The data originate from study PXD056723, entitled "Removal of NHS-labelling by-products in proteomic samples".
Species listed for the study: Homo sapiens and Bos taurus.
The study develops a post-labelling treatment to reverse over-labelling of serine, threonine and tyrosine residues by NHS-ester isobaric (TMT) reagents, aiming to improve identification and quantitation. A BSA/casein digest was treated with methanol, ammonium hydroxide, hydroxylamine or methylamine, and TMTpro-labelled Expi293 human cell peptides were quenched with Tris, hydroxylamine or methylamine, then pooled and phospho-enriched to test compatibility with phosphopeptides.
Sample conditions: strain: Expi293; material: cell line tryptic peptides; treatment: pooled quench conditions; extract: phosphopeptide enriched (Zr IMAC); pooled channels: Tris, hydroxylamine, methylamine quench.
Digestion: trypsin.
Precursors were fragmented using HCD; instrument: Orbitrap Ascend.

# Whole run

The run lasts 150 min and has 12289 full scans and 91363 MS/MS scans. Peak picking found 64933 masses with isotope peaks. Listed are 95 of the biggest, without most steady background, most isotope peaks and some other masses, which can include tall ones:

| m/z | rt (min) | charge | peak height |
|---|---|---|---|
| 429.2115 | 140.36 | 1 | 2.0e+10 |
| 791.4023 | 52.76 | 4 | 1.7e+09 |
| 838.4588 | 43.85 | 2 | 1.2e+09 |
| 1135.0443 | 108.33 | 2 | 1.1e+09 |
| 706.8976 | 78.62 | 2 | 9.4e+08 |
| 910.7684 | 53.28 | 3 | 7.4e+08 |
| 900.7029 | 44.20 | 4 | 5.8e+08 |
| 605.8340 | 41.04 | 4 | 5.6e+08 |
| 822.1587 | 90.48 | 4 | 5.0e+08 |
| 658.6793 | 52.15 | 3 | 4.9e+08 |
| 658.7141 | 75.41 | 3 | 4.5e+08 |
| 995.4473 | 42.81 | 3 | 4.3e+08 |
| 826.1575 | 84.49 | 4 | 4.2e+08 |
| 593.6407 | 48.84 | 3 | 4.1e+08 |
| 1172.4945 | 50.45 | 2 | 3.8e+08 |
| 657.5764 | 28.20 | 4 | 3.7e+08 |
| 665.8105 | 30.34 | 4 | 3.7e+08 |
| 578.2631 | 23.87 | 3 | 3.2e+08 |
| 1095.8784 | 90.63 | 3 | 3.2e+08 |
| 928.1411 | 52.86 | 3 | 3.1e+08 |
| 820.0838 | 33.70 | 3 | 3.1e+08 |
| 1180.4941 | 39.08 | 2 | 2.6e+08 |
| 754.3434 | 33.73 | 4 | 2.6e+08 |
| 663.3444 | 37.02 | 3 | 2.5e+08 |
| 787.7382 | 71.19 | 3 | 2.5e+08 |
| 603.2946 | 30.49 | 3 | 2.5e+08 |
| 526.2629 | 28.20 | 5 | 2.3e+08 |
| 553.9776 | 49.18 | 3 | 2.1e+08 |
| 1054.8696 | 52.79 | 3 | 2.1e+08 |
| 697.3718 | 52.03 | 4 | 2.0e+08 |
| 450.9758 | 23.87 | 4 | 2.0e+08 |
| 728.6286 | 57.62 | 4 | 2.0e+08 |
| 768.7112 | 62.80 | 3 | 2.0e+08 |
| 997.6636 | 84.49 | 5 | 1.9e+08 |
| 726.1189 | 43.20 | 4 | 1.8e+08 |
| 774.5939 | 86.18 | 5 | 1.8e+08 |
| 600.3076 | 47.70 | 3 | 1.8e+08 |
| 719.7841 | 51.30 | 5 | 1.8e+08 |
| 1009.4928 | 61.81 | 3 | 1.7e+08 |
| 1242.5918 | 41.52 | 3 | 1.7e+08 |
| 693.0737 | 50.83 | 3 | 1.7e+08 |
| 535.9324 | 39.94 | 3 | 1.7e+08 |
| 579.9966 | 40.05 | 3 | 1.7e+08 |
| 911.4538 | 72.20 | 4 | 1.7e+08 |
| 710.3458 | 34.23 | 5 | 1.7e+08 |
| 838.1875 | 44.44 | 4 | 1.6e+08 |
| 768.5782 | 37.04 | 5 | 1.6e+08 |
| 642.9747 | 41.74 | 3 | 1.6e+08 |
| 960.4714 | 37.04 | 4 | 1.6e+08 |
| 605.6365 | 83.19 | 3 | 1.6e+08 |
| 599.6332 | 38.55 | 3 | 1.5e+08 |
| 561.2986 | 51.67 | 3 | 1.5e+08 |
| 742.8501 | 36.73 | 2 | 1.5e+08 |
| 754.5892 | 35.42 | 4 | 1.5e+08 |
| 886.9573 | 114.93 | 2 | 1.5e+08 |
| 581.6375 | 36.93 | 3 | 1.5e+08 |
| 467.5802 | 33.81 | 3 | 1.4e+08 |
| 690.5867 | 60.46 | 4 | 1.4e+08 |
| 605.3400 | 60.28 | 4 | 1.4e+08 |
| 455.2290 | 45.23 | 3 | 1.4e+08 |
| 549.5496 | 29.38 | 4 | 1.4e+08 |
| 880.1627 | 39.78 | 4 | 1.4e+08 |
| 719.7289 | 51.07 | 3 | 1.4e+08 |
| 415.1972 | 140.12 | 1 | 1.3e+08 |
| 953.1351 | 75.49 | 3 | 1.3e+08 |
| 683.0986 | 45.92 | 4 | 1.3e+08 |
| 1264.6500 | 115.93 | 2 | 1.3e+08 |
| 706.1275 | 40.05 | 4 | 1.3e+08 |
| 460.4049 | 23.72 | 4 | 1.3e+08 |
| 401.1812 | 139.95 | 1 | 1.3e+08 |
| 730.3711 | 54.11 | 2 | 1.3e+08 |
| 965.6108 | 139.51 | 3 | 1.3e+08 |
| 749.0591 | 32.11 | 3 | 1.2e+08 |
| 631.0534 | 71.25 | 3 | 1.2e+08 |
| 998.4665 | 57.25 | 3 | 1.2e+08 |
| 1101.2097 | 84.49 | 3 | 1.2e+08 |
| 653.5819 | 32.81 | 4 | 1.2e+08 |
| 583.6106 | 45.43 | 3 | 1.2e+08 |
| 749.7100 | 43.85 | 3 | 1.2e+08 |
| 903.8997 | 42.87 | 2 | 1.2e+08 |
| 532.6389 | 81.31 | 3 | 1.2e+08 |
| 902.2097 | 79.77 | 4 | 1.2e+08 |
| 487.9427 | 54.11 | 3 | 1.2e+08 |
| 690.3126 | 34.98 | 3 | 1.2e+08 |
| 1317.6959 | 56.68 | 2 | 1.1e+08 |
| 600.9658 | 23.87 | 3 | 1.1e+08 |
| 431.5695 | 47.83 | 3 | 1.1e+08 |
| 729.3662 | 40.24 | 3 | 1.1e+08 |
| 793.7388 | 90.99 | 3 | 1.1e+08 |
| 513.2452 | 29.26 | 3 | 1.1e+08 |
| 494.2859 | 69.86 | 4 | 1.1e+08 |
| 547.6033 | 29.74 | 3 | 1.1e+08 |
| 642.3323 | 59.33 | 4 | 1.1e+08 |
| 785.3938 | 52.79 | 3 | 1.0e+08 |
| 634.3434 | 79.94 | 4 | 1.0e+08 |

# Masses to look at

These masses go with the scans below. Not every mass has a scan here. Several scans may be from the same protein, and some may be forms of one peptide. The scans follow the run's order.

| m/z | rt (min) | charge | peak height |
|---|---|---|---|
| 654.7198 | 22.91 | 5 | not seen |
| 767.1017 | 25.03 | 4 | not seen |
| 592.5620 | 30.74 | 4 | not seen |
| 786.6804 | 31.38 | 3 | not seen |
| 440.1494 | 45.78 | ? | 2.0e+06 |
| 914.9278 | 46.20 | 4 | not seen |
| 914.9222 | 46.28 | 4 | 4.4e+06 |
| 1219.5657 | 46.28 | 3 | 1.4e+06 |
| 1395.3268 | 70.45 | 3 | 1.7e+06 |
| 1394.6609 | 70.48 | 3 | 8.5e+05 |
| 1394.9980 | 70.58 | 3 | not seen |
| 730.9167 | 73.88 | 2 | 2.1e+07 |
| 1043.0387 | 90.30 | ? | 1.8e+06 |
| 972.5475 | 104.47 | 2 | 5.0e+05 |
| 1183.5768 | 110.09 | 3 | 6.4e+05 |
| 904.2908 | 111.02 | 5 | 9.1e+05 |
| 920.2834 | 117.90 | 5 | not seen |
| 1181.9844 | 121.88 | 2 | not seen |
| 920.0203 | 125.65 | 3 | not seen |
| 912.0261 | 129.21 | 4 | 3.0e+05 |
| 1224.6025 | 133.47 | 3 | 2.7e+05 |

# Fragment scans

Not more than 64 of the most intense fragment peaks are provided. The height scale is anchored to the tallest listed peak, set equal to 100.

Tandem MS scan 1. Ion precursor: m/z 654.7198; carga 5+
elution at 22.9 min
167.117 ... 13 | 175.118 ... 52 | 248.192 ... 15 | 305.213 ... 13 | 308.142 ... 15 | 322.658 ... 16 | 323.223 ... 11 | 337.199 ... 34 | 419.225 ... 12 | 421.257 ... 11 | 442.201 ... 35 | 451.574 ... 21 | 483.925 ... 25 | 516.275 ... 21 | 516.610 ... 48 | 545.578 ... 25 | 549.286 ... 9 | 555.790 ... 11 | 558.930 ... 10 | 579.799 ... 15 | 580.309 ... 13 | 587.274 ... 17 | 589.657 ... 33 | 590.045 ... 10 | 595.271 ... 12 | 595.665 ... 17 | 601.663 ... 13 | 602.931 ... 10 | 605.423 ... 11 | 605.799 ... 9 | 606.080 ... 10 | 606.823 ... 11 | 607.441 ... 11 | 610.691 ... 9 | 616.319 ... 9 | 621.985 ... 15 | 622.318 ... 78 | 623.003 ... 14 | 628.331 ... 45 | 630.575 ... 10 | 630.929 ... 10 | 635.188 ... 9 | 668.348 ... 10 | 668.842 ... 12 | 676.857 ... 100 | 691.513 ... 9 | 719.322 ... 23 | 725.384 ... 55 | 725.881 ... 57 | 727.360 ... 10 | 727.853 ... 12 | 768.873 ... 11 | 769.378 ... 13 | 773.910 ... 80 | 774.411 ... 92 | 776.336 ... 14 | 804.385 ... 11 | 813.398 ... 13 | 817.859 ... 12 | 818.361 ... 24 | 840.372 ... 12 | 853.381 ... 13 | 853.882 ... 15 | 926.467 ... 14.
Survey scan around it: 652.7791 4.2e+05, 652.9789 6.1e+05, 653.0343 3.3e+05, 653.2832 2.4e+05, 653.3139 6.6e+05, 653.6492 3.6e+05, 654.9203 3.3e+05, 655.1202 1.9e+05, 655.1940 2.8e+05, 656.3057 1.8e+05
Putative peptide: [TMTpro]-QRSHSGTS[Phospho]PDNTAPPPPPPRPQPSHSR
Conf.: 0.35
Could also be: [TMTpro]-QRS[Phospho]HSGTSPDNTAPPPPPPRPQPSHSR 0.25; [TMTpro]-QRSHS[Phospho]GTSPDNTAPPPPPPRPQPSHSR 0.25; [TMTpro]-QRSHSGT[Phospho]SPDNTAPPPPPPRPQPSHSR 0.05
From: RalBP1-associated Eps domain-containing protein 1 (REPS1, Q96D71)
Peak labels (top candidate): 676.857 is y12²⁺, 774.411 is y14²⁺+i, 773.910 is y14²⁺, 725.881 is y13²⁺+i, 725.384 is y13²⁺, 175.118 is y1, 628.331 is y11²⁺, 483.925 is y13³⁺, 818.361 is b12-NH3²⁺, 719.322 is b10²⁺, 516.275 is y14³⁺, 451.574 is y12³⁺, 579.799 is y10²⁺, 853.882 is b13-H2O²⁺+i, 776.336 is b11²⁺, 305.213 is tag ion, 853.381 is b13-H2O²⁺, 813.398 is b13-H3PO4²⁺, 817.859 is b12-H2O²⁺, 419.225 is y11³⁺, 727.360 is b11-H3PO4²⁺, 668.348 is y12-NH3²⁺

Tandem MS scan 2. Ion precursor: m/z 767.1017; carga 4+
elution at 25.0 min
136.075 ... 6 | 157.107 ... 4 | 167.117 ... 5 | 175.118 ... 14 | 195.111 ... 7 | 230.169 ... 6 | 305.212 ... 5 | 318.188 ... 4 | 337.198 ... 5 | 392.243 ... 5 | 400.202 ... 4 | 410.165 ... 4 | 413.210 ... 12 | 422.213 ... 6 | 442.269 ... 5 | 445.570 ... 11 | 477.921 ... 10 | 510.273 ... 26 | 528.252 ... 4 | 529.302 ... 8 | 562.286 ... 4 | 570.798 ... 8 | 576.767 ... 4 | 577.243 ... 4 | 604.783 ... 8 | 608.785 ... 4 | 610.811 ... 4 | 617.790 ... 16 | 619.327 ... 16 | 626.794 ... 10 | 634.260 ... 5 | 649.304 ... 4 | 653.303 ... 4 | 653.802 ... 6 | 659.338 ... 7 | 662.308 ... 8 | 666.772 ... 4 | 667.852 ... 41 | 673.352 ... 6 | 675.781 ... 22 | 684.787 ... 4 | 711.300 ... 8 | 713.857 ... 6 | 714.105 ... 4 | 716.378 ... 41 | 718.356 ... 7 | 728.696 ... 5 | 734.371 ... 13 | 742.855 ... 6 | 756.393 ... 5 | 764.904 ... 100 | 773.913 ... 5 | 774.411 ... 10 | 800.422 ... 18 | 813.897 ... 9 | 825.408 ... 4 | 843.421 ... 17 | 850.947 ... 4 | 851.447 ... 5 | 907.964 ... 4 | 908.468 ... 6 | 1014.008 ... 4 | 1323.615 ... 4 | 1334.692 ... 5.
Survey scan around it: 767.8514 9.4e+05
Putative peptide: [TMTpro]-SHSGTS[Phospho]PDNTAPPPPPPRPQPS[Phospho]HSR
Conf.: 0.55
Could also be: [TMTpro]-SHSGTS[Phospho]PDNTAPPPPPPRPQPSHS[Phospho]R 0.40
From: RalBP1-associated Eps domain-containing protein 1 (REPS1, Q96D71)
Peak labels (top candidate): 764.904 is y14-H3PO4²⁺, 667.852 is y12-H3PO4²⁺, 716.378 is y13-H3PO4²⁺, 675.781 is b10-H2O²⁺, 800.422 is y15-H3PO4²⁺, 843.421 is b6-H3PO4, 619.327 is y11-H3PO4²⁺, 175.118 is y1, 774.411 is b5, 813.897 is y14²⁺, 570.798 is y10-H3PO4²⁺, 529.302 is b2, 711.300 is b11-H2O²⁺, 195.111 is int(PP), 422.213 is b6-H3PO4²⁺, 908.468 is y17-H3PO4²⁺+i, 673.352 is b4, 756.393 is b5-H2O, 634.260 is b9²⁺, 851.447 is y16-H3PO4²⁺+i, 392.243 is b1, 167.117 is int(PP-CO), 305.212 is tag ion, 1334.692 is y12-H3PO4, 907.964 is y17-H3PO4²⁺, 157.107 is y1-H2O, 850.947 is y16-H3PO4²⁺, 684.787 is b10²⁺, 577.243 is b8²⁺, 1014.008 is y19-H3PO4²⁺, 528.252 is b8-H3PO4²⁺

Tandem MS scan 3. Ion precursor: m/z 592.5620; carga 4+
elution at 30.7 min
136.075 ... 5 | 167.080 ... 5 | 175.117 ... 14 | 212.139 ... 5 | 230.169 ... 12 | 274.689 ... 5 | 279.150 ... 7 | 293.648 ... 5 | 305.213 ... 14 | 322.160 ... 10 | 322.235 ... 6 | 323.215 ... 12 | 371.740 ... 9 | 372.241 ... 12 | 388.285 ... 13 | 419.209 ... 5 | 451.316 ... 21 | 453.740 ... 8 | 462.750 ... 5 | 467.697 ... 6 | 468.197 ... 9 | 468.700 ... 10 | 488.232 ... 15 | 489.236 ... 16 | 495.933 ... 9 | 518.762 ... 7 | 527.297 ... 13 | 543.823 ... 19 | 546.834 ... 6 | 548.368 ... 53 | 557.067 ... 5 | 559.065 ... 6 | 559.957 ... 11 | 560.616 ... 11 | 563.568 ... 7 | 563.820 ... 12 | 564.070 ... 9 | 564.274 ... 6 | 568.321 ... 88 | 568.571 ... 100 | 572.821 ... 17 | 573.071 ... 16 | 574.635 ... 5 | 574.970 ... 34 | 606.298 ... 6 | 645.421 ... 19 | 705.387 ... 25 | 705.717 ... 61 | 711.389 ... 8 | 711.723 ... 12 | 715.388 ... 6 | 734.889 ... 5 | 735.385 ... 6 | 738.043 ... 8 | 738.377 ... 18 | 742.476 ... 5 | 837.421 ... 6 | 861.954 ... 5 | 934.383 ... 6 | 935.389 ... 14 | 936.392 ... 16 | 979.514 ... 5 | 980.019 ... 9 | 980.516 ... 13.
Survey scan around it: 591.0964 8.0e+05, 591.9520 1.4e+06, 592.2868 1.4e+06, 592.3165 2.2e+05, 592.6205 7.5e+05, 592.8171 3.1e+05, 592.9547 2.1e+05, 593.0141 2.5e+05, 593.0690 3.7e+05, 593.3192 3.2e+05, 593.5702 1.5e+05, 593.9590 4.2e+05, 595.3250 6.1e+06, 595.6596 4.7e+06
Putative peptide: [Acetyl]-LGDHSGLPADRALLS[Phospho]PPPK[TMTpro]
Conf.: 0.70
Could also be: [Acetyl]-LGDHS[Phospho]GLPADRALLSPPPK[TMTpro] 0.20
From: MOB kinase activator 2 (MOB2, F1N180, Bos taurus)
Peak labels (top candidate): 568.321 is y7²⁺, 548.368 is y2, 451.316 is y1, 645.421 is y3, 738.377 is y18³⁺+i, 305.213 is tag ion, 323.215 is y3²⁺, 371.740 is y4²⁺, 738.043 is y18³⁺, 274.689 is y2²⁺, 742.476 is y4

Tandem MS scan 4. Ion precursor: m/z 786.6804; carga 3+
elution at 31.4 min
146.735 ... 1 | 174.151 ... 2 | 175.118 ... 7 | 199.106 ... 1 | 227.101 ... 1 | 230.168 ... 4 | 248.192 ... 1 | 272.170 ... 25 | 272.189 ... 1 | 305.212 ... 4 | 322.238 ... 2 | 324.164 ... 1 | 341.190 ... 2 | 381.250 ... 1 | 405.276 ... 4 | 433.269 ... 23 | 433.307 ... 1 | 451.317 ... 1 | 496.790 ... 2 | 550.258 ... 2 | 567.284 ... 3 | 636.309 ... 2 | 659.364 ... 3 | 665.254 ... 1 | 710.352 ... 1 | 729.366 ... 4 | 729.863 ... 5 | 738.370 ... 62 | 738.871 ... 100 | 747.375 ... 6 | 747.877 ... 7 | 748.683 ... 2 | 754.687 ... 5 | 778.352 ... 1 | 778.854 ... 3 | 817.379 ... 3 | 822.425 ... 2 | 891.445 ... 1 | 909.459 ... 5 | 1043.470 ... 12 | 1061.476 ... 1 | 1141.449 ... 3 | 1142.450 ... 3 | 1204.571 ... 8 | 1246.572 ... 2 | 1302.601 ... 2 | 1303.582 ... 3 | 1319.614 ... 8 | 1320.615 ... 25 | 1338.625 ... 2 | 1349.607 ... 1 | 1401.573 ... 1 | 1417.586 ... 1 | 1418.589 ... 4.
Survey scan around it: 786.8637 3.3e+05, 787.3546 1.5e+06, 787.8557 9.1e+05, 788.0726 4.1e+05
Putative peptide: no reliable match

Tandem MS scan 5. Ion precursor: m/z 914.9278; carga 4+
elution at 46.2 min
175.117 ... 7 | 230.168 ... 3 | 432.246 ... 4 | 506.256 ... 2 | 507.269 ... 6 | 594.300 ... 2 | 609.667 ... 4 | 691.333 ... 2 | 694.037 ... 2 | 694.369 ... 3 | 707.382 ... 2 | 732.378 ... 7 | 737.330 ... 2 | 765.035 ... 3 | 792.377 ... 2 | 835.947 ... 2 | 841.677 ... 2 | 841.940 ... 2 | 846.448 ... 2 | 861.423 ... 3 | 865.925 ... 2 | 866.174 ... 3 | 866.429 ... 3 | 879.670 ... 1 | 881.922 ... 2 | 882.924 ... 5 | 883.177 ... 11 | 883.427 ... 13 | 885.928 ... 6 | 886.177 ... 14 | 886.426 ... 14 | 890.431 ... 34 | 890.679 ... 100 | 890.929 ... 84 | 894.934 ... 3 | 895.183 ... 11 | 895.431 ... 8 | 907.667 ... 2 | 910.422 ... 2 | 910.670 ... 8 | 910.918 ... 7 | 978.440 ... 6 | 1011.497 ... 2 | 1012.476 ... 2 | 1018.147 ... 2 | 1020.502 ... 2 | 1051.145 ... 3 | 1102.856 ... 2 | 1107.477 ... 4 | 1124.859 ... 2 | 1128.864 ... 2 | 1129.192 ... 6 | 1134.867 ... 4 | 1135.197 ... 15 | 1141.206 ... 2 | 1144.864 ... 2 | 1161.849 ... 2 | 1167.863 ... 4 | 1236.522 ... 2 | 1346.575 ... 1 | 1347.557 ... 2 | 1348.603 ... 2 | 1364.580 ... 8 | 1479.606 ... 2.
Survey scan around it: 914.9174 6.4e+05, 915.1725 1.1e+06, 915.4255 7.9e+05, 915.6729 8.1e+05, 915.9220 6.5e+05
Putative peptide: [TMTpro]-SDSIRPALNS[Phospho]PVERPSSDQEEGETSAQTER
Conf.: 0.35
Could also be: [TMTpro]-SDSIRPALNSPVERPS[Phospho]SDQEEGETSAQTER 0.30; [TMTpro]-SDSIRPALNSPVERPSS[Phospho]DQEEGETSAQTER 0.25
From: E3 ubiquitin-protein ligase AMFR (AMFR, Q9UKV5)
Peak labels (top candidate): 890.679 is parent-H3PO4⁴⁺+i, 890.929 is parent-H3PO4⁴⁺+2i, 890.431 is parent-H3PO4⁴⁺, 910.670 is parent-NH3⁴⁺, 1364.580 is y12, 910.918 is parent-NH3⁴⁺+i, 175.117 is y1, 507.269 is b2, 978.440 is y9, 432.246 is b5²⁺, 1107.477 is y10, 765.035 is b18³⁺, 594.300 is b3, 1347.557 is y12-NH3, 792.377 is y7, 910.422 is parent-H2O⁴⁺, 1348.603 is y25-H3PO4²⁺, 1236.522 is y11, 707.382 is b4, 1479.606 is y13, 691.333 is y6, 846.448 is b5-NH3, 1346.575 is y12-H2O

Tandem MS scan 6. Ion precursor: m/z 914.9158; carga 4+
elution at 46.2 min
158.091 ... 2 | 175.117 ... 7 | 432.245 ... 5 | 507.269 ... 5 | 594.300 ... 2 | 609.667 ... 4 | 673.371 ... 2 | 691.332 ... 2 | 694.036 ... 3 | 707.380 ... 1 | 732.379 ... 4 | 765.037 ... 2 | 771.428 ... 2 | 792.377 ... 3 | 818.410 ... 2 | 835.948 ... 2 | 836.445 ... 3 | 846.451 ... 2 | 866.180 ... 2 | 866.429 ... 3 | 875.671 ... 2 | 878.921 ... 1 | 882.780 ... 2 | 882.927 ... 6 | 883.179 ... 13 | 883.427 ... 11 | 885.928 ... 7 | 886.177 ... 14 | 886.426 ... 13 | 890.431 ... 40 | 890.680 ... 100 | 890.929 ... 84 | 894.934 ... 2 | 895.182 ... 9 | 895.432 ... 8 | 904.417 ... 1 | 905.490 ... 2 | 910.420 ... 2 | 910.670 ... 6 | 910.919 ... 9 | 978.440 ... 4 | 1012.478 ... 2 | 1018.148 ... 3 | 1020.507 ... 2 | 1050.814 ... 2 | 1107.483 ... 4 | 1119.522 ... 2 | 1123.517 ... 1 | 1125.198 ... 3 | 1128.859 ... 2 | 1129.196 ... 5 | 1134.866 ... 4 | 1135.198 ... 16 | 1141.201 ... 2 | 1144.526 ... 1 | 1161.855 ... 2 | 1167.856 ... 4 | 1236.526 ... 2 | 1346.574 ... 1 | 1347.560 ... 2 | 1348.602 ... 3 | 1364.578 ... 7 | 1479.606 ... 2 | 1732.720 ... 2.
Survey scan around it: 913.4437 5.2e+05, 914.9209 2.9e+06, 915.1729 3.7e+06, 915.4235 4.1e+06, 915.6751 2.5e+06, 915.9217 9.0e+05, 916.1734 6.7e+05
Putative peptide: [TMTpro]-SDSIRPALNSPVERPS[Phospho]SDQEEGETSAQTER
Conf.: 0.60
Could also be: [TMTpro]-SDSIRPALNSPVERPSS[Phospho]DQEEGETSAQTER 0.40
From: E3 ubiquitin-protein ligase AMFR (AMFR, Q9UKV5)
Peak labels (top candidate): 890.680 is parent-H3PO4⁴⁺+i, 890.929 is parent-H3PO4⁴⁺+2i, 890.431 is parent-H3PO4⁴⁺, 910.919 is parent-NH3⁴⁺+i, 175.117 is y1, 1364.578 is y12, 910.670 is parent-NH3⁴⁺, 507.269 is b2, 432.245 is b5²⁺, 1107.483 is y10, 609.667 is b14³⁺, 978.440 is y9, 836.445 is b13²⁺+i, 1348.602 is y25-H3PO4²⁺, 792.377 is y7, 1479.606 is y13, 594.300 is b3, 1347.560 is y12-NH3, 765.037 is b18³⁺, 846.451 is b5-NH3, 1732.720 is y16-H3PO4, 1236.526 is y11, 910.420 is parent-H2O⁴⁺, 835.948 is b13²⁺, 905.490 is b14-NH3²⁺, 771.428 is b12²⁺, 673.371 is b10²⁺, 1050.814 is y28³⁺, 691.332 is y6, 158.091 is y1-NH3, 1346.574 is y12-H2O, 707.380 is b4

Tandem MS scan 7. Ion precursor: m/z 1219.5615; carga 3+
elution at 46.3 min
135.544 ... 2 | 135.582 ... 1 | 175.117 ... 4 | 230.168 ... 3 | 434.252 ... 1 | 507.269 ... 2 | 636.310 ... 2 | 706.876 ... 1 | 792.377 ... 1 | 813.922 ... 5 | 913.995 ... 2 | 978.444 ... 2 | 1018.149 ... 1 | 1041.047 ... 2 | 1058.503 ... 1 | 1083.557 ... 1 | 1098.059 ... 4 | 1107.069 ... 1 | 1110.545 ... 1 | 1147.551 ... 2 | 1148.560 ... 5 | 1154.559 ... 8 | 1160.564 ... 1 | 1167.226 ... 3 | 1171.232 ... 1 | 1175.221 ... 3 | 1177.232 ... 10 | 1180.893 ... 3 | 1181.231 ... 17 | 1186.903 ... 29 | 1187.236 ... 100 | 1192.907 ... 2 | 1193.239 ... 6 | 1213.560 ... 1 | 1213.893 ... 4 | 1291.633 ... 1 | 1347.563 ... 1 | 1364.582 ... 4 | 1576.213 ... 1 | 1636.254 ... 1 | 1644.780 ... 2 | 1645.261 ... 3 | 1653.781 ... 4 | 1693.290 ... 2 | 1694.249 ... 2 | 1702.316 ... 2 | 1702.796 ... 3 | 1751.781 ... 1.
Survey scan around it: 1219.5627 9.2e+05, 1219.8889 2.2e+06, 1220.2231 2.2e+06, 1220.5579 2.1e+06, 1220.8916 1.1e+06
Putative peptide: [TMTpro]-SDSIRPALNSPVERPS[Phospho]SDQEEGETSAQTER
Conf.: 0.20
Could also be: [TMTpro]-SDSIRPALNSPVERPSS[Phospho]DQEEGETSAQTER 0.20; [TMTpro]-SDSIRPALNS[Phospho]PVERPSSDQEEGETSAQTER 0.10
From: E3 ubiquitin-protein ligase AMFR (AMFR, Q9UKV5), if the peptide is right
Peak labels (top candidate): 1187.236 is parent-H3PO4³⁺+i, 1186.903 is parent-H3PO4³⁺, 1098.059 is b18-H3PO4²⁺, 175.117 is y1, 1364.582 is y12, 1213.893 is parent-NH3³⁺, 913.995 is b14²⁺, 978.444 is y9, 507.269 is b2, 1213.560 is parent-H2O³⁺, 1347.563 is y12-NH3, 792.377 is y7

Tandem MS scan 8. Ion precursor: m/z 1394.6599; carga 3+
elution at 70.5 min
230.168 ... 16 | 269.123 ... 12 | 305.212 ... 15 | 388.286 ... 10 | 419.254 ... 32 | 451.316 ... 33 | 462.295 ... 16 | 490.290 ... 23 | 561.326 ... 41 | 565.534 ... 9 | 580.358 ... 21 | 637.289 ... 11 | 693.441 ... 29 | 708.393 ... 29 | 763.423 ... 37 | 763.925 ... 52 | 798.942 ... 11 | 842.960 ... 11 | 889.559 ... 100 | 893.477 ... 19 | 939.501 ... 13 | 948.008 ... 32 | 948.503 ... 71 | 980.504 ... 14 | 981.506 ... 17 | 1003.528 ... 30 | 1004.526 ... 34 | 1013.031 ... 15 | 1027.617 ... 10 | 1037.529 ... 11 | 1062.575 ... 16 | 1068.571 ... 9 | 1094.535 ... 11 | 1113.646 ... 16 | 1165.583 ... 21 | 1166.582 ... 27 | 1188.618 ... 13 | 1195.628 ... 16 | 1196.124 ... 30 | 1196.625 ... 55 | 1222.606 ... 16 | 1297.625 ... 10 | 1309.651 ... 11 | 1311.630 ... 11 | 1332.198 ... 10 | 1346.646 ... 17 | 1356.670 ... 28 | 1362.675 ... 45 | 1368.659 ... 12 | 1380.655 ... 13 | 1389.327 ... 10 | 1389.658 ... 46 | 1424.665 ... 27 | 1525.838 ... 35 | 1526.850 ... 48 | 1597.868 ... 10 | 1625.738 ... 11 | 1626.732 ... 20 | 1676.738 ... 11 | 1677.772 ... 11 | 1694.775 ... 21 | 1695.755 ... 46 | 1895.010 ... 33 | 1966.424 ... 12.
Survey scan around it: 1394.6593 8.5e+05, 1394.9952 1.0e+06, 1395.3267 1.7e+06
Putative peptide: [TMTpro]-NAAFGQSGGAGSDSNS[Phospho]PGNVQPNSAPSVESHPVLEK[TMTpro]
Conf.: 0.95
From: YTH domain-containing family protein 1 (YTHDF1, Q9BYJ9)
Peak labels: 889.559 is y5, 948.503 is y15²⁺+i, 1196.625 is y20²⁺+2i, 763.925 is y11²⁺+i, 1526.850 is y11+i, 1695.755 is b32²⁺, 561.326 is b3, 763.423 is y11²⁺, 1525.838 is y11, 451.316 is y1, 1895.010 is y15, 419.254 is b1, 948.008 is y15²⁺, 1196.124 is y20²⁺+i, 1003.528 is y16-NH3²⁺, 693.441 is y3, 708.393 is b4, 1424.665 is b13, 1166.582 is b10+i, 490.290 is b2, 1165.583 is b10, 1694.775 is b16-H3PO4, 580.358 is y2, 1626.732 is b15+i, 893.477 is b6, 1222.606 is b11, 1113.646 is y7, 462.295 is a2, 1195.628 is y20²⁺, 305.212 is tag ion, 980.504 is b7, 939.501 is y15-NH3²⁺, 269.123 is int(PGN), 1094.535 is b9, 798.942 is y12²⁺, 1625.738 is b15, 637.289 is int(PSVESH), 1037.529 is b8, 1309.651 is b12

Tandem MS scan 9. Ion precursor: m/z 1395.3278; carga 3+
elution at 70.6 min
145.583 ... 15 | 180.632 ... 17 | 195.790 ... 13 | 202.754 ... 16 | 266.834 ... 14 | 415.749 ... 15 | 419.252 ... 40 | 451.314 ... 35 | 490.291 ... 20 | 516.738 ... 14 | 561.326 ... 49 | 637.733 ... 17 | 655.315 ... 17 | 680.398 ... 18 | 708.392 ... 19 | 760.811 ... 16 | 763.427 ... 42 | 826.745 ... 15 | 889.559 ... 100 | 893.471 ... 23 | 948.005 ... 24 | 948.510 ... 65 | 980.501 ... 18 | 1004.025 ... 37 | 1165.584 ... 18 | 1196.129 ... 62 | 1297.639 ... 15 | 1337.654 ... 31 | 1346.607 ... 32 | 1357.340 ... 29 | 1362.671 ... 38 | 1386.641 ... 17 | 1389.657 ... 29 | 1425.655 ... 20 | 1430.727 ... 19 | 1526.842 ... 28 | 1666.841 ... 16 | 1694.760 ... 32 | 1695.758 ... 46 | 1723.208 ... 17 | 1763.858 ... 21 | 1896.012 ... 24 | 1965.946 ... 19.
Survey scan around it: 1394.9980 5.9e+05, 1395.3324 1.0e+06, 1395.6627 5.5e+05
Putative peptide: [TMTpro]-NAAFGQSGGAGSDSNS[Phospho]PGNVQPNSAPSVESHPVLEK[TMTpro] as its M+2 isotope
Conf.: 0.50
Could also be: [TMTpro]-NAAFGQSGGAGSDS[Phospho]NSPGNVQPNSAPSVESHPVLEK[TMTpro] as its M+2 isotope 0.10; [TMTpro]-NAAFGQSGGAGS[Phospho]DSNSPGNVQPNSAPSVESHPVLEK[TMTpro] as its M+2 isotope 0.10; [TMTpro]-NAAFGQSGGAGSDS[Phospho]NSPGN[Deamidated]VQPNSAPSVESHPVLEK[TMTpro] as its M+1 isotope 0.05
From: YTH domain-containing family protein 1 (YTHDF1, Q9BYJ9), if the peptide is right
Peak labels (top candidate): 889.559 is y5, 948.510 is y15²⁺+i, 561.326 is b3, 1695.758 is b16-H3PO4+i, 763.427 is y11²⁺, 419.252 is b1, 451.314 is y1, 1694.760 is b16-H3PO4, 948.005 is y15²⁺, 893.471 is b6, 490.291 is b2, 708.392 is b4, 980.501 is b7, 680.398 is a4, 1165.584 is b10

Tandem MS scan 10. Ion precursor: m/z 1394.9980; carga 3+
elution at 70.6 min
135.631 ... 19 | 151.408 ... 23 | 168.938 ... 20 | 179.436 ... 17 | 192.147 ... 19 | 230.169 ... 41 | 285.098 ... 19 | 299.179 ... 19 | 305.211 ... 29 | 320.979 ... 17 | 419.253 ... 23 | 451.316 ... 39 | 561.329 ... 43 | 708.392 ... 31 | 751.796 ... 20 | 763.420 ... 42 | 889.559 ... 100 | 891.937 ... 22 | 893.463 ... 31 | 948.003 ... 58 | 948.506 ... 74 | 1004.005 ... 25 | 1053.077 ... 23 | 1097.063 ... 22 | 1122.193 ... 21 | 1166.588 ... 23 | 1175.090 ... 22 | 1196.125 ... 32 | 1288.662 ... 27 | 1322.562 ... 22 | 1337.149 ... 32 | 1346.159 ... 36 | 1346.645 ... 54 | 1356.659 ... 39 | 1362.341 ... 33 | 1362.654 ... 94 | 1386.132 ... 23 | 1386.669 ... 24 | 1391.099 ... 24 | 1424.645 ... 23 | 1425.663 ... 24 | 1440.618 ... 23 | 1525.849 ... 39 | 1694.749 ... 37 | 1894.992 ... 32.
Putative peptide: [TMTpro]-NAAFGQSGGAGSDSNS[Phospho]PGNVQPNSAPSVESHPVLEK[TMTpro] as its M+1 isotope
Conf.: 0.60
Could also be: [TMTpro]-NAAFGQS[Phospho]GGAGSDSNSPGNVQPNSAPSVESHPVLEK[TMTpro] as its M+1 isotope 0.10; [TMTpro]-NAAFGQSGGAGSDS[Phospho]NSPGNVQPNSAPSVESHPVLEK[TMTpro] as its M+1 isotope 0.10; [TMTpro]-NAAFGQSGGAGS[Phospho]DSNSPGNVQPNSAPSVESHPVLEK[TMTpro] as its M+1 isotope 0.05
From: YTH domain-containing family protein 1 (YTHDF1, Q9BYJ9)
Peak labels (top candidate): 889.559 is y5, 948.506 is y15²⁺+i, 948.003 is y15²⁺, 561.329 is b3, 763.420 is y11²⁺, 451.316 is y1, 1525.849 is y11, 1694.749 is b16-H3PO4, 1894.992 is y15, 893.463 is b6, 708.392 is b4, 305.211 is tag ion, 419.253 is b1, 1424.645 is b13

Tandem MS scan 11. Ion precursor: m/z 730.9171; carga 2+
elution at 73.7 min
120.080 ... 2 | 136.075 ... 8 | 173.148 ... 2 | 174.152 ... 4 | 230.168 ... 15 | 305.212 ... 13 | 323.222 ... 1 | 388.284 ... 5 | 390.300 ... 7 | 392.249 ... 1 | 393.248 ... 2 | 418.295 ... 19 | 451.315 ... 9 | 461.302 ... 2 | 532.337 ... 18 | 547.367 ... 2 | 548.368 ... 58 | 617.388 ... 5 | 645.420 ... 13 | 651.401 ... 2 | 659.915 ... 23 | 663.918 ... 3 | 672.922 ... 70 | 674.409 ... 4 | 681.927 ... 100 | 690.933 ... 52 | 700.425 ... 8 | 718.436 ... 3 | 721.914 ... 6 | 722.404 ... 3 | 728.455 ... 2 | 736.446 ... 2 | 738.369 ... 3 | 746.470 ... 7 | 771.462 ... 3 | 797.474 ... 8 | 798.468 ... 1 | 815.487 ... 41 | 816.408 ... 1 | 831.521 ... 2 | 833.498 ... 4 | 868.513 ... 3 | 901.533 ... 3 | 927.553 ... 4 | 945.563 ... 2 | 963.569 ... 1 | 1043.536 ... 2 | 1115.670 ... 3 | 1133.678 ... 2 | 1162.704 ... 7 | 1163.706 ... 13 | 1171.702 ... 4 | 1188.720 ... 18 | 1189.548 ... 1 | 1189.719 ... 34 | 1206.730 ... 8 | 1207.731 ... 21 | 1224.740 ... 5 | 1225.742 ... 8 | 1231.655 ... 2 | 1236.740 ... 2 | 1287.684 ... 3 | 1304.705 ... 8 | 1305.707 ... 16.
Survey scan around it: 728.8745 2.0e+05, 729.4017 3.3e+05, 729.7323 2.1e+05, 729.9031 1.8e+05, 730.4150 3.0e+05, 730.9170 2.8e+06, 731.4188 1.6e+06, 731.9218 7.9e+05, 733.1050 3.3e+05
Putative peptide: [TMTpro]-LNLTS[Phospho]PK[TMTpro]
Conf.: 0.90
From: Ankyrin repeat and KH domain-containing protein 1 (ANKHD1, Q8IWZ3)
Peak labels: 681.927 is parent-H3PO4²⁺, 548.368 is y2, 815.487 is b5-H3PO4, 418.295 is b1, 532.337 is b2, 305.212 is tag ion, 645.420 is b3, 451.315 is y1, 746.470 is b4, 390.300 is a1, 721.914 is parent-H2O²⁺, 617.388 is y3-H3PO4, 718.436 is y4-H3PO4, 722.404 is parent-NH3²⁺, 945.563 is y6-H3PO4, 1043.536 is y6, 728.455 is b4-H2O, 831.521 is y5-H3PO4, 816.408 is y4

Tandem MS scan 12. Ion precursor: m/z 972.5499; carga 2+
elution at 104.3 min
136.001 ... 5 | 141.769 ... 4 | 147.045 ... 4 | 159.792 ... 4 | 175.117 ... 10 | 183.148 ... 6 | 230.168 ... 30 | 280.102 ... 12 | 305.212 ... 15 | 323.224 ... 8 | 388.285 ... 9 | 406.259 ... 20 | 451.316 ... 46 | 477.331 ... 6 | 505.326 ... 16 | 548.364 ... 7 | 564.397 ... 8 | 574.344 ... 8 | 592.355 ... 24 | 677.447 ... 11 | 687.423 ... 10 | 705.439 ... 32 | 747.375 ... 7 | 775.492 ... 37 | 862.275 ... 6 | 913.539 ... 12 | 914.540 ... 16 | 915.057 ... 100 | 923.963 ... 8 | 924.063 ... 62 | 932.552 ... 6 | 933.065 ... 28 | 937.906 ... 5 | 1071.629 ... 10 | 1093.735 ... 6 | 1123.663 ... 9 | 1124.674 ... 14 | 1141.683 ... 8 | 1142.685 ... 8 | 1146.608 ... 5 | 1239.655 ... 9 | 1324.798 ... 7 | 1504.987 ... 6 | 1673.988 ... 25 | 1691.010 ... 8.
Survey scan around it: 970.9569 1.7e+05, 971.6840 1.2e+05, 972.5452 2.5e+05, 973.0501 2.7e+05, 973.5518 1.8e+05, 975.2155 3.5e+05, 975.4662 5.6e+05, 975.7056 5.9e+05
Putative peptide: [TMTpro]-TVSLPLSS[Phospho]PNIK[TMTpro]
Conf.: 0.80
Could also be: [TMTpro]-TVSLPLS[Phospho]SPNIK[TMTpro] 0.15
From: Ankyrin repeat and KH domain-containing protein 1 (ANKHD1, Q8IWZ3)
Peak labels (top candidate): 451.316 is y1, 775.492 is y4, 705.439 is b4, 592.355 is b3, 406.259 is b1, 505.326 is b2, 305.212 is tag ion, 677.447 is a4, 1071.629 is b8-H3PO4, 687.423 is b4-H2O, 1239.655 is y8, 1142.685 is y8-H3PO4+i, 574.344 is b3-H2O, 1141.683 is y8-H3PO4, 564.397 is y2, 477.331 is a2

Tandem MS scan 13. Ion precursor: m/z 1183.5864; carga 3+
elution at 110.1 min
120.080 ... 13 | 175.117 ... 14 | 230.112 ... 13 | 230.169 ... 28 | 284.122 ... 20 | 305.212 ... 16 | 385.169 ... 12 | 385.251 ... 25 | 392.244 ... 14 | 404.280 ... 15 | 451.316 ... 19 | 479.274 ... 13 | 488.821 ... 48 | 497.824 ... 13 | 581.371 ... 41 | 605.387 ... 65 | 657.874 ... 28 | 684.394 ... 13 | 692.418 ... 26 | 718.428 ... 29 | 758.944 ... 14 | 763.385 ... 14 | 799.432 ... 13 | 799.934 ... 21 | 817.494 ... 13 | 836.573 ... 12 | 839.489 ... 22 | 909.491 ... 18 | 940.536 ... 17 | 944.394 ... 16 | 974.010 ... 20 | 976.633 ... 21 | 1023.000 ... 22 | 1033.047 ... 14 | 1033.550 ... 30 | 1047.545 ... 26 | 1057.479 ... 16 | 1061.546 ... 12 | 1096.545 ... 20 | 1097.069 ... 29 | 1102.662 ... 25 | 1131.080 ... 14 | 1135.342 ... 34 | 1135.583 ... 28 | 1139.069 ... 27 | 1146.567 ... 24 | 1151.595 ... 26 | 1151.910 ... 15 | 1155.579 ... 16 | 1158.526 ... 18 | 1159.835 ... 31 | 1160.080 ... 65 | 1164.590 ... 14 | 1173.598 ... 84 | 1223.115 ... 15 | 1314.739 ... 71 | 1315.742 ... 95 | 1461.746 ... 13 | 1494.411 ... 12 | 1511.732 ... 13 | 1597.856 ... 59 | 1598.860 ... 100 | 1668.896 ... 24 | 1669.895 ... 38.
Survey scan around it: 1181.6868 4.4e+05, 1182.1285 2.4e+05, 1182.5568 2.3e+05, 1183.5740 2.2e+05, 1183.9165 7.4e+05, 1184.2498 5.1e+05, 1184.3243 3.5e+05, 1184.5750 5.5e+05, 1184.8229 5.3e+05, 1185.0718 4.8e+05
Putative peptide: [TMTpro]-SSS[Phospho]SQTLTQFDSNIAPADPDTAIVHPVPIR
Conf.: 0.45
Could also be: [TMTpro]-SSSS[Phospho]QTLTQFDSNIAPADPDTAIVHPVPIR 0.40
From: RalBP1-associated Eps domain-containing protein 1 (REPS1, Q96D71)
Peak labels (top candidate): 1598.860 is y15+i, 1315.742 is y12+i, 1314.739 is y12, 1597.856 is y15, 581.371 is y5, 1669.895 is y16+i, 718.428 is y6, 657.874 is y12²⁺, 385.251 is y3, 1102.662 is y10, 1668.896 is y16, 799.934 is y15²⁺+i, 284.122 is int(PAD), 1158.526 is b8-H2O, 944.394 is b6-H2O, 305.212 is tag ion, 1057.479 is b7-H2O, 392.244 is b1, 175.117 is y1, 763.385 is b5-H3PO4, 817.494 is y7, 799.432 is y15²⁺, 120.080 is immonium F, 479.274 is b2, 385.169 is int(PDTA)

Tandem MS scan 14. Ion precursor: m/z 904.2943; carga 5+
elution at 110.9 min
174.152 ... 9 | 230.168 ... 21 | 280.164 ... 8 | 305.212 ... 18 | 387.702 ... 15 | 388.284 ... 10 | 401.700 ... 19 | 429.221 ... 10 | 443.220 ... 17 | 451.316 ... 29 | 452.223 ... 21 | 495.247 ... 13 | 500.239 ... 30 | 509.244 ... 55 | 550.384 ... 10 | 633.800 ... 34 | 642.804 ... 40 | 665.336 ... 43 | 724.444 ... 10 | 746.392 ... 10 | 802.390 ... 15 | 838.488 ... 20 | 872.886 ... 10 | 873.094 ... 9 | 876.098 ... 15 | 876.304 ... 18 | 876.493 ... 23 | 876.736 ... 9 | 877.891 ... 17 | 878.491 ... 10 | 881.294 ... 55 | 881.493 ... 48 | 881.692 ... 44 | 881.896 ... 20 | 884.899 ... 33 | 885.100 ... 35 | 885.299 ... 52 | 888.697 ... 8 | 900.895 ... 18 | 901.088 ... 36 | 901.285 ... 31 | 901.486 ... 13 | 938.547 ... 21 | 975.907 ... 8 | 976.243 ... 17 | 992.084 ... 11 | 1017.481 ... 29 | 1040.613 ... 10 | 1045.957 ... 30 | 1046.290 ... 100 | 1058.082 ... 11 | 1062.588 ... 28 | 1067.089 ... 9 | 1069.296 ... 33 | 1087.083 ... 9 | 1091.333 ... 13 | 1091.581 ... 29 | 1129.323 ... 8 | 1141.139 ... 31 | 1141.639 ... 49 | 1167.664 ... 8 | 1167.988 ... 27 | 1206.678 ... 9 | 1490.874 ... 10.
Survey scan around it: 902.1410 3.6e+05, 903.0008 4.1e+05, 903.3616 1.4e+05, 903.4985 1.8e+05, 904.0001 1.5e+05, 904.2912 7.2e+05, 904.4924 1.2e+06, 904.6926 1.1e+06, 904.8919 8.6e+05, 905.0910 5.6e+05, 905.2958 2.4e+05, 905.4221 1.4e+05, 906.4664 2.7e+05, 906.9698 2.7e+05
Putative peptide: [TMTpro]-TGSDHTNPTS[Phospho]PLLVK[TMTpro]PSDLLEENK[TMTpro]INSSVK[TMTpro]
Conf.: 0.80
Could also be: [TMTpro]-TGSDHTNPT[Phospho]SPLLVK[TMTpro]PSDLLEENK[TMTpro]INSSVK[TMTpro] 0.10
From: RalBP1-associated Eps domain-containing protein 1 (REPS1, Q96D71)
Peak labels (top candidate): 1046.290 is y20³⁺+i, 509.244 is b7²⁺, 1141.639 is y15²⁺+i, 665.336 is b4, 642.804 is b10-H3PO4²⁺, 1141.139 is y15²⁺, 1045.957 is y20³⁺, 500.239 is b7-H2O²⁺, 1017.481 is b7, 451.316 is y1, 452.223 is b6²⁺, 838.488 is y5, 401.700 is b5²⁺, 305.212 is tag ion, 976.243 is y18³⁺+i, 443.220 is b6-H2O²⁺, 802.390 is b5, 746.392 is b15³⁺, 878.491 is y10²⁺, 724.444 is y4, 550.384 is y2, 1167.664 is y23³⁺, 975.907 is y18³⁺

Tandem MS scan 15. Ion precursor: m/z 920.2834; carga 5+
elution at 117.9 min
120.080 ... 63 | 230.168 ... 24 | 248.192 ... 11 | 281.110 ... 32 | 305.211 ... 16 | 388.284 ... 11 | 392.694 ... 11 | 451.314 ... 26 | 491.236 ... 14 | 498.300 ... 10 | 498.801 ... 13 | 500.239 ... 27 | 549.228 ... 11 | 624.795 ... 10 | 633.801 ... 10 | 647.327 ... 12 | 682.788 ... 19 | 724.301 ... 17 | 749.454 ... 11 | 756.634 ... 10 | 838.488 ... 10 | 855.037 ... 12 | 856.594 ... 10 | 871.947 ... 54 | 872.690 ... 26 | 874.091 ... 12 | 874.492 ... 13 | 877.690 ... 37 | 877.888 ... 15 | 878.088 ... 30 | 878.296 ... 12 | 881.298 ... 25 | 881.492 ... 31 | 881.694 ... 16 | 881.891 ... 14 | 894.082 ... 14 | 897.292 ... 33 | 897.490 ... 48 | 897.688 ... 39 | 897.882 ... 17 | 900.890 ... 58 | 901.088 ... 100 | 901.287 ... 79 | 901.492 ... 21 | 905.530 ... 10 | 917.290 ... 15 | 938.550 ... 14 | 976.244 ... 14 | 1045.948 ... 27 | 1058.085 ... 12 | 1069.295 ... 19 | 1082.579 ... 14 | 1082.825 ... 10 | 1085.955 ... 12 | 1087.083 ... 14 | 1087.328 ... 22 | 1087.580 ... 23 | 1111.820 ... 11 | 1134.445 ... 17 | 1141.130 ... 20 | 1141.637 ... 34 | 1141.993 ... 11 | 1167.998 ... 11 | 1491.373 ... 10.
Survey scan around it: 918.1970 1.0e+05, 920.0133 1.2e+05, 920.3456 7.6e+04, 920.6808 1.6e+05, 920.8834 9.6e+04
Putative peptide: [TMTpro]-TGS[Phospho]DHTNPTS[Phospho]PLLVK[TMTpro]PSDLLEENK[TMTpro]INSSVK[TMTpro]
Conf.: 0.45
Could also be: [TMTpro]-T[Phospho]GSDHTNPTS[Phospho]PLLVK[TMTpro]PSDLLEENK[TMTpro]INSSVK[TMTpro] 0.30
From: RalBP1-associated Eps domain-containing protein 1 (REPS1, Q96D71), if the peptide is right
Peak labels (top candidate): 1141.637 is y15²⁺+i, 1045.948 is y20³⁺, 500.239 is b7-H3PO4²⁺, 451.314 is y1, 1141.130 is y15²⁺, 682.788 is b10-H3PO4²⁺, 305.211 is tag ion, 647.327 is b4-H3PO4, 749.454 is y8²⁺, 549.228 is b7²⁺, 392.694 is b5-H3PO4²⁺, 838.488 is y5

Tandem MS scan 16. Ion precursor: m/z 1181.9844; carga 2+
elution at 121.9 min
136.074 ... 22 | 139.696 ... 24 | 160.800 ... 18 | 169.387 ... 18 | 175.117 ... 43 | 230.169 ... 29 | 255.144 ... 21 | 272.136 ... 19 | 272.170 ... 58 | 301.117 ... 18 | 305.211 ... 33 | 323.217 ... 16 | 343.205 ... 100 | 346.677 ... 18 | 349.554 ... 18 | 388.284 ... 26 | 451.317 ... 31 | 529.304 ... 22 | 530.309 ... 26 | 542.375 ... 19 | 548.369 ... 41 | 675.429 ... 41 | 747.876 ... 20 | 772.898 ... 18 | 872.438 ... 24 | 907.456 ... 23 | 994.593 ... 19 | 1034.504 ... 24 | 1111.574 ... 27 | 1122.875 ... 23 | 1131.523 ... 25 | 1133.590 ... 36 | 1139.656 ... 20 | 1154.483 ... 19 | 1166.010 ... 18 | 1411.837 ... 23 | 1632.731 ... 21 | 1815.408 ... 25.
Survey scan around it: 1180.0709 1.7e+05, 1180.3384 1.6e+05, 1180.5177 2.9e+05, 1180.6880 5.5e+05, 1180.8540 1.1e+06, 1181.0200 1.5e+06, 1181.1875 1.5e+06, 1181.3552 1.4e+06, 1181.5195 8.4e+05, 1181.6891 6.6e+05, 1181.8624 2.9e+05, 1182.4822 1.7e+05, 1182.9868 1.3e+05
Putative peptide: [Acetyl]-MLTDSGGGGTS[Phospho]FEEDLDSVAPR
Conf.: 0.25
Could also be: [Acetyl]-MLTDS[Phospho]GGGGTSFEEDLDSVAPR 0.15; [Acetyl]-MLT[Phospho]DSGGGGTSFEEDLDSVAPR 0.10; [Acetyl]-MLTDSGGGGT[Phospho]SFEEDLDSVAPR 0.05
From: Ankyrin repeat and KH domain-containing protein 1 (ANKHD1, Q8IWZ3), if the peptide is right
Peak labels (top candidate): 343.205 is y3, 272.170 is y2, 175.117 is y1, 872.438 is y8, 529.304 is y5, 255.144 is y2-NH3

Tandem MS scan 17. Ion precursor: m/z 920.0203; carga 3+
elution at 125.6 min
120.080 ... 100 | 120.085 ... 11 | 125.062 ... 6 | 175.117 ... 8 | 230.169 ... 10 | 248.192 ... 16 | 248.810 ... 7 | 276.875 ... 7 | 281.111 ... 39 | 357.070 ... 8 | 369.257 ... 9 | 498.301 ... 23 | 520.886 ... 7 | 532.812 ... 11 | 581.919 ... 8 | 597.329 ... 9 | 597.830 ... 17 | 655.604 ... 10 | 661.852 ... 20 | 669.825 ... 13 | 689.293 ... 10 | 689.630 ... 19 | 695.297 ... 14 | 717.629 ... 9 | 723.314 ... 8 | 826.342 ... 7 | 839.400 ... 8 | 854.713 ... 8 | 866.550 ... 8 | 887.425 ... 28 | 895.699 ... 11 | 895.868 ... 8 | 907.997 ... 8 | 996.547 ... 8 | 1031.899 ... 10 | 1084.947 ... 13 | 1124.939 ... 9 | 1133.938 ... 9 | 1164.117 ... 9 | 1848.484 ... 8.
Putative peptide: not identified

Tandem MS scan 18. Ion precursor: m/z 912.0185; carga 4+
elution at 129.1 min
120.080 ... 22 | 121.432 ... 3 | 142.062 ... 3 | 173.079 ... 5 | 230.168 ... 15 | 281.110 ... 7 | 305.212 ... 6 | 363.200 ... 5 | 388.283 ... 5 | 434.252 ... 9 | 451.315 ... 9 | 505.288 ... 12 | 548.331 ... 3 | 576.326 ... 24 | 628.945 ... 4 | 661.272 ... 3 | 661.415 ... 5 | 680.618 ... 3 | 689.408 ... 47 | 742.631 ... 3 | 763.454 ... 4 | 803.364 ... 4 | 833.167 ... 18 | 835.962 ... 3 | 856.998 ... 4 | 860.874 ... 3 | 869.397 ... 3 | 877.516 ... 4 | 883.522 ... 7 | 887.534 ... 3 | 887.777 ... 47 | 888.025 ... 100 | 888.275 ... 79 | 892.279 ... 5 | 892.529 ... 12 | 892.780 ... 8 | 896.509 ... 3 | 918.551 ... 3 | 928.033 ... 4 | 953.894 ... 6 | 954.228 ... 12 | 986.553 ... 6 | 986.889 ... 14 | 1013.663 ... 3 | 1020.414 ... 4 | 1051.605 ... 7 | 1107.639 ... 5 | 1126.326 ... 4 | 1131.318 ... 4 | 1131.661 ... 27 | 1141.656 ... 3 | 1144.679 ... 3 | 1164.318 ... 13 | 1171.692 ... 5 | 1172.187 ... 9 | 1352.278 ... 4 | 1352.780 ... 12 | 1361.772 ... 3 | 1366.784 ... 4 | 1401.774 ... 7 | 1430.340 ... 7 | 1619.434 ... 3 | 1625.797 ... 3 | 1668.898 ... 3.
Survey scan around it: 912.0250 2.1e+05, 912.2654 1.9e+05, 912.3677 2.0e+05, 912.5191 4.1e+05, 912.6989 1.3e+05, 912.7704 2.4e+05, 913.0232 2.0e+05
Putative peptide: no reliable match

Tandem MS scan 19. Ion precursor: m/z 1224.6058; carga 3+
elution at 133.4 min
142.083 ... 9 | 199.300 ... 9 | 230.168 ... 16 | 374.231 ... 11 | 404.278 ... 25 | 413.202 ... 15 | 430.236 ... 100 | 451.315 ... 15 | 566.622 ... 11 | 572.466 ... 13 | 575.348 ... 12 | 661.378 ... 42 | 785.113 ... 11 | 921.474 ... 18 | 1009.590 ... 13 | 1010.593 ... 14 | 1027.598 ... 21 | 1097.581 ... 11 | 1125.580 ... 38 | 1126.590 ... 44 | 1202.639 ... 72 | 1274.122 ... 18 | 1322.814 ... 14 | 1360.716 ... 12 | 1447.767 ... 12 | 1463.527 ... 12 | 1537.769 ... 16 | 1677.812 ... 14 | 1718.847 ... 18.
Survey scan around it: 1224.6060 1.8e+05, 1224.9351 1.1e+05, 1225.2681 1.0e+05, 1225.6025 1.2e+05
Putative peptide: [TMTpro]-VSTS[Phospho]PVGLPSIDPSGSSPSSSSAPLASFSGIPGTR as its M+1 isotope
Conf.: 0.70
Could also be: [TMTpro]-VS[Phospho]TSPVGLPSIDPSGSSPSSSSAPLASFSGIPGTR as its M+1 isotope 0.10; [TMTpro]-VST[Phospho]SPVGLPSIDPSGSSPSSSSAPLASFSGIPGTR as its M+1 isotope 0.05
From: Ankyrin repeat and KH domain-containing protein 1 (ANKHD1, Q8IWZ3)
Peak labels (top candidate): 430.236 is y4, 1202.639 is y12, 1126.590 is b8+i, 661.378 is b4-H3PO4, 1125.580 is b8, 404.278 is b1, 1027.598 is b8-H3PO4, 921.474 is y9, 1718.847 is y18, 1537.769 is b12, 413.202 is int(PSID), 1360.716 is y14, 1097.581 is a8

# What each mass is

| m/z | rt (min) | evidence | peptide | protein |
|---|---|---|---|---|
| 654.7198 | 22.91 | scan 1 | [TMTpro]-QRSHSGTS[Phospho]PDNTAPPPPPPRPQPSHSR (site uncertain) | REPS1 |
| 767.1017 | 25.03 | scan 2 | [TMTpro]-SHSGTS[Phospho]PDNTAPPPPPPRPQPS[Phospho]HSR (site uncertain) | REPS1 |
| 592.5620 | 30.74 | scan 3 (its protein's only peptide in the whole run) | [Acetyl]-LGDHSGLPADRALLS[Phospho]PPPK[TMTpro] (site uncertain) | MOB2 (rests on one peptide) |
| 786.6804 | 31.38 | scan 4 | unassigned | - |
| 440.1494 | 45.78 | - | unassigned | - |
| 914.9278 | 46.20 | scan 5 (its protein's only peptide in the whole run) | [TMTpro]-SDSIRPALNS[Phospho]PVERPSSDQEEGETSAQTER (site uncertain) | AMFR (rests on one peptide) |
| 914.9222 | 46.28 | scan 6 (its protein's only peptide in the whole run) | [TMTpro]-SDSIRPALNSPVERPS[Phospho]SDQEEGETSAQTER (site uncertain) | AMFR (rests on one peptide) |
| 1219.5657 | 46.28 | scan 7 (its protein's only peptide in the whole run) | [TMTpro]-SDSIRPALNSPVERPS[Phospho]SDQEEGETSAQTER (only a guess) | AMFR, if the peptide is right (rests on one peptide) |
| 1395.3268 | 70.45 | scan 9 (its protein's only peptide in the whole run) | [TMTpro]-NAAFGQSGGAGSDSNS[Phospho]PGNVQPNSAPSVESHPVLEK[TMTpro] as its M+2 isotope (only a guess) | YTHDF1, if the peptide is right (rests on one peptide) |
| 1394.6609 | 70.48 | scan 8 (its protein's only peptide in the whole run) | [TMTpro]-NAAFGQSGGAGSDSNS[Phospho]PGNVQPNSAPSVESHPVLEK[TMTpro] | YTHDF1 (rests on one peptide) |
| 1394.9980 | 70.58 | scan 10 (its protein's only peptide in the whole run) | [TMTpro]-NAAFGQSGGAGSDSNS[Phospho]PGNVQPNSAPSVESHPVLEK[TMTpro] as its M+1 isotope (site uncertain) | YTHDF1 (rests on one peptide) |
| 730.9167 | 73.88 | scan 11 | [TMTpro]-LNLTS[Phospho]PK[TMTpro] | ANKHD1 |
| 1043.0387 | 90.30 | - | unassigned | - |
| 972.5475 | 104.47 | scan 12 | [TMTpro]-TVSLPLSS[Phospho]PNIK[TMTpro] (site uncertain) | ANKHD1 |
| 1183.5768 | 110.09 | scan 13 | [TMTpro]-SSS[Phospho]SQTLTQFDSNIAPADPDTAIVHPVPIR (site uncertain) | REPS1 |
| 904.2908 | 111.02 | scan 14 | [TMTpro]-TGSDHTNPTS[Phospho]PLLVK[TMTpro]PSDLLEENK[TMTpro]INSSVK[TMTpro] (site uncertain) | REPS1 |
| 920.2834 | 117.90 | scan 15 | [TMTpro]-TGS[Phospho]DHTNPTS[Phospho]PLLVK[TMTpro]PSDLLEENK[TMTpro]INSSVK[TMTpro] (only a guess) | REPS1, if the peptide is right |
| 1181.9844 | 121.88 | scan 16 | [Acetyl]-MLTDSGGGGTS[Phospho]FEEDLDSVAPR (only a guess) | ANKHD1, if the peptide is right |
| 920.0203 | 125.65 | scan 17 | unassigned | - |
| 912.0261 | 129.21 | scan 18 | unassigned | - |
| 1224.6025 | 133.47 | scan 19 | [TMTpro]-VSTS[Phospho]PVGLPSIDPSGSSPSSSSAPLASFSGIPGTR as its M+1 isotope (site uncertain) | ANKHD1 |

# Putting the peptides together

- Scans 1, 2, 13 and 14: 4 peptides of RalBP1-associated Eps domain-containing protein 1 (REPS1, Q96D71). These scans cover residues 428-457, 473-502 and 533-559 of its 796 residues. Scan 15 may belong here too.
- Scans 11, 12 and 19: 3 peptides of Ankyrin repeat and KH domain-containing protein 1 (ANKHD1, Q8IWZ3). These scans cover residues 1663-1681 and 2278-2312 of its 2542 residues. Scan 16 may belong here too.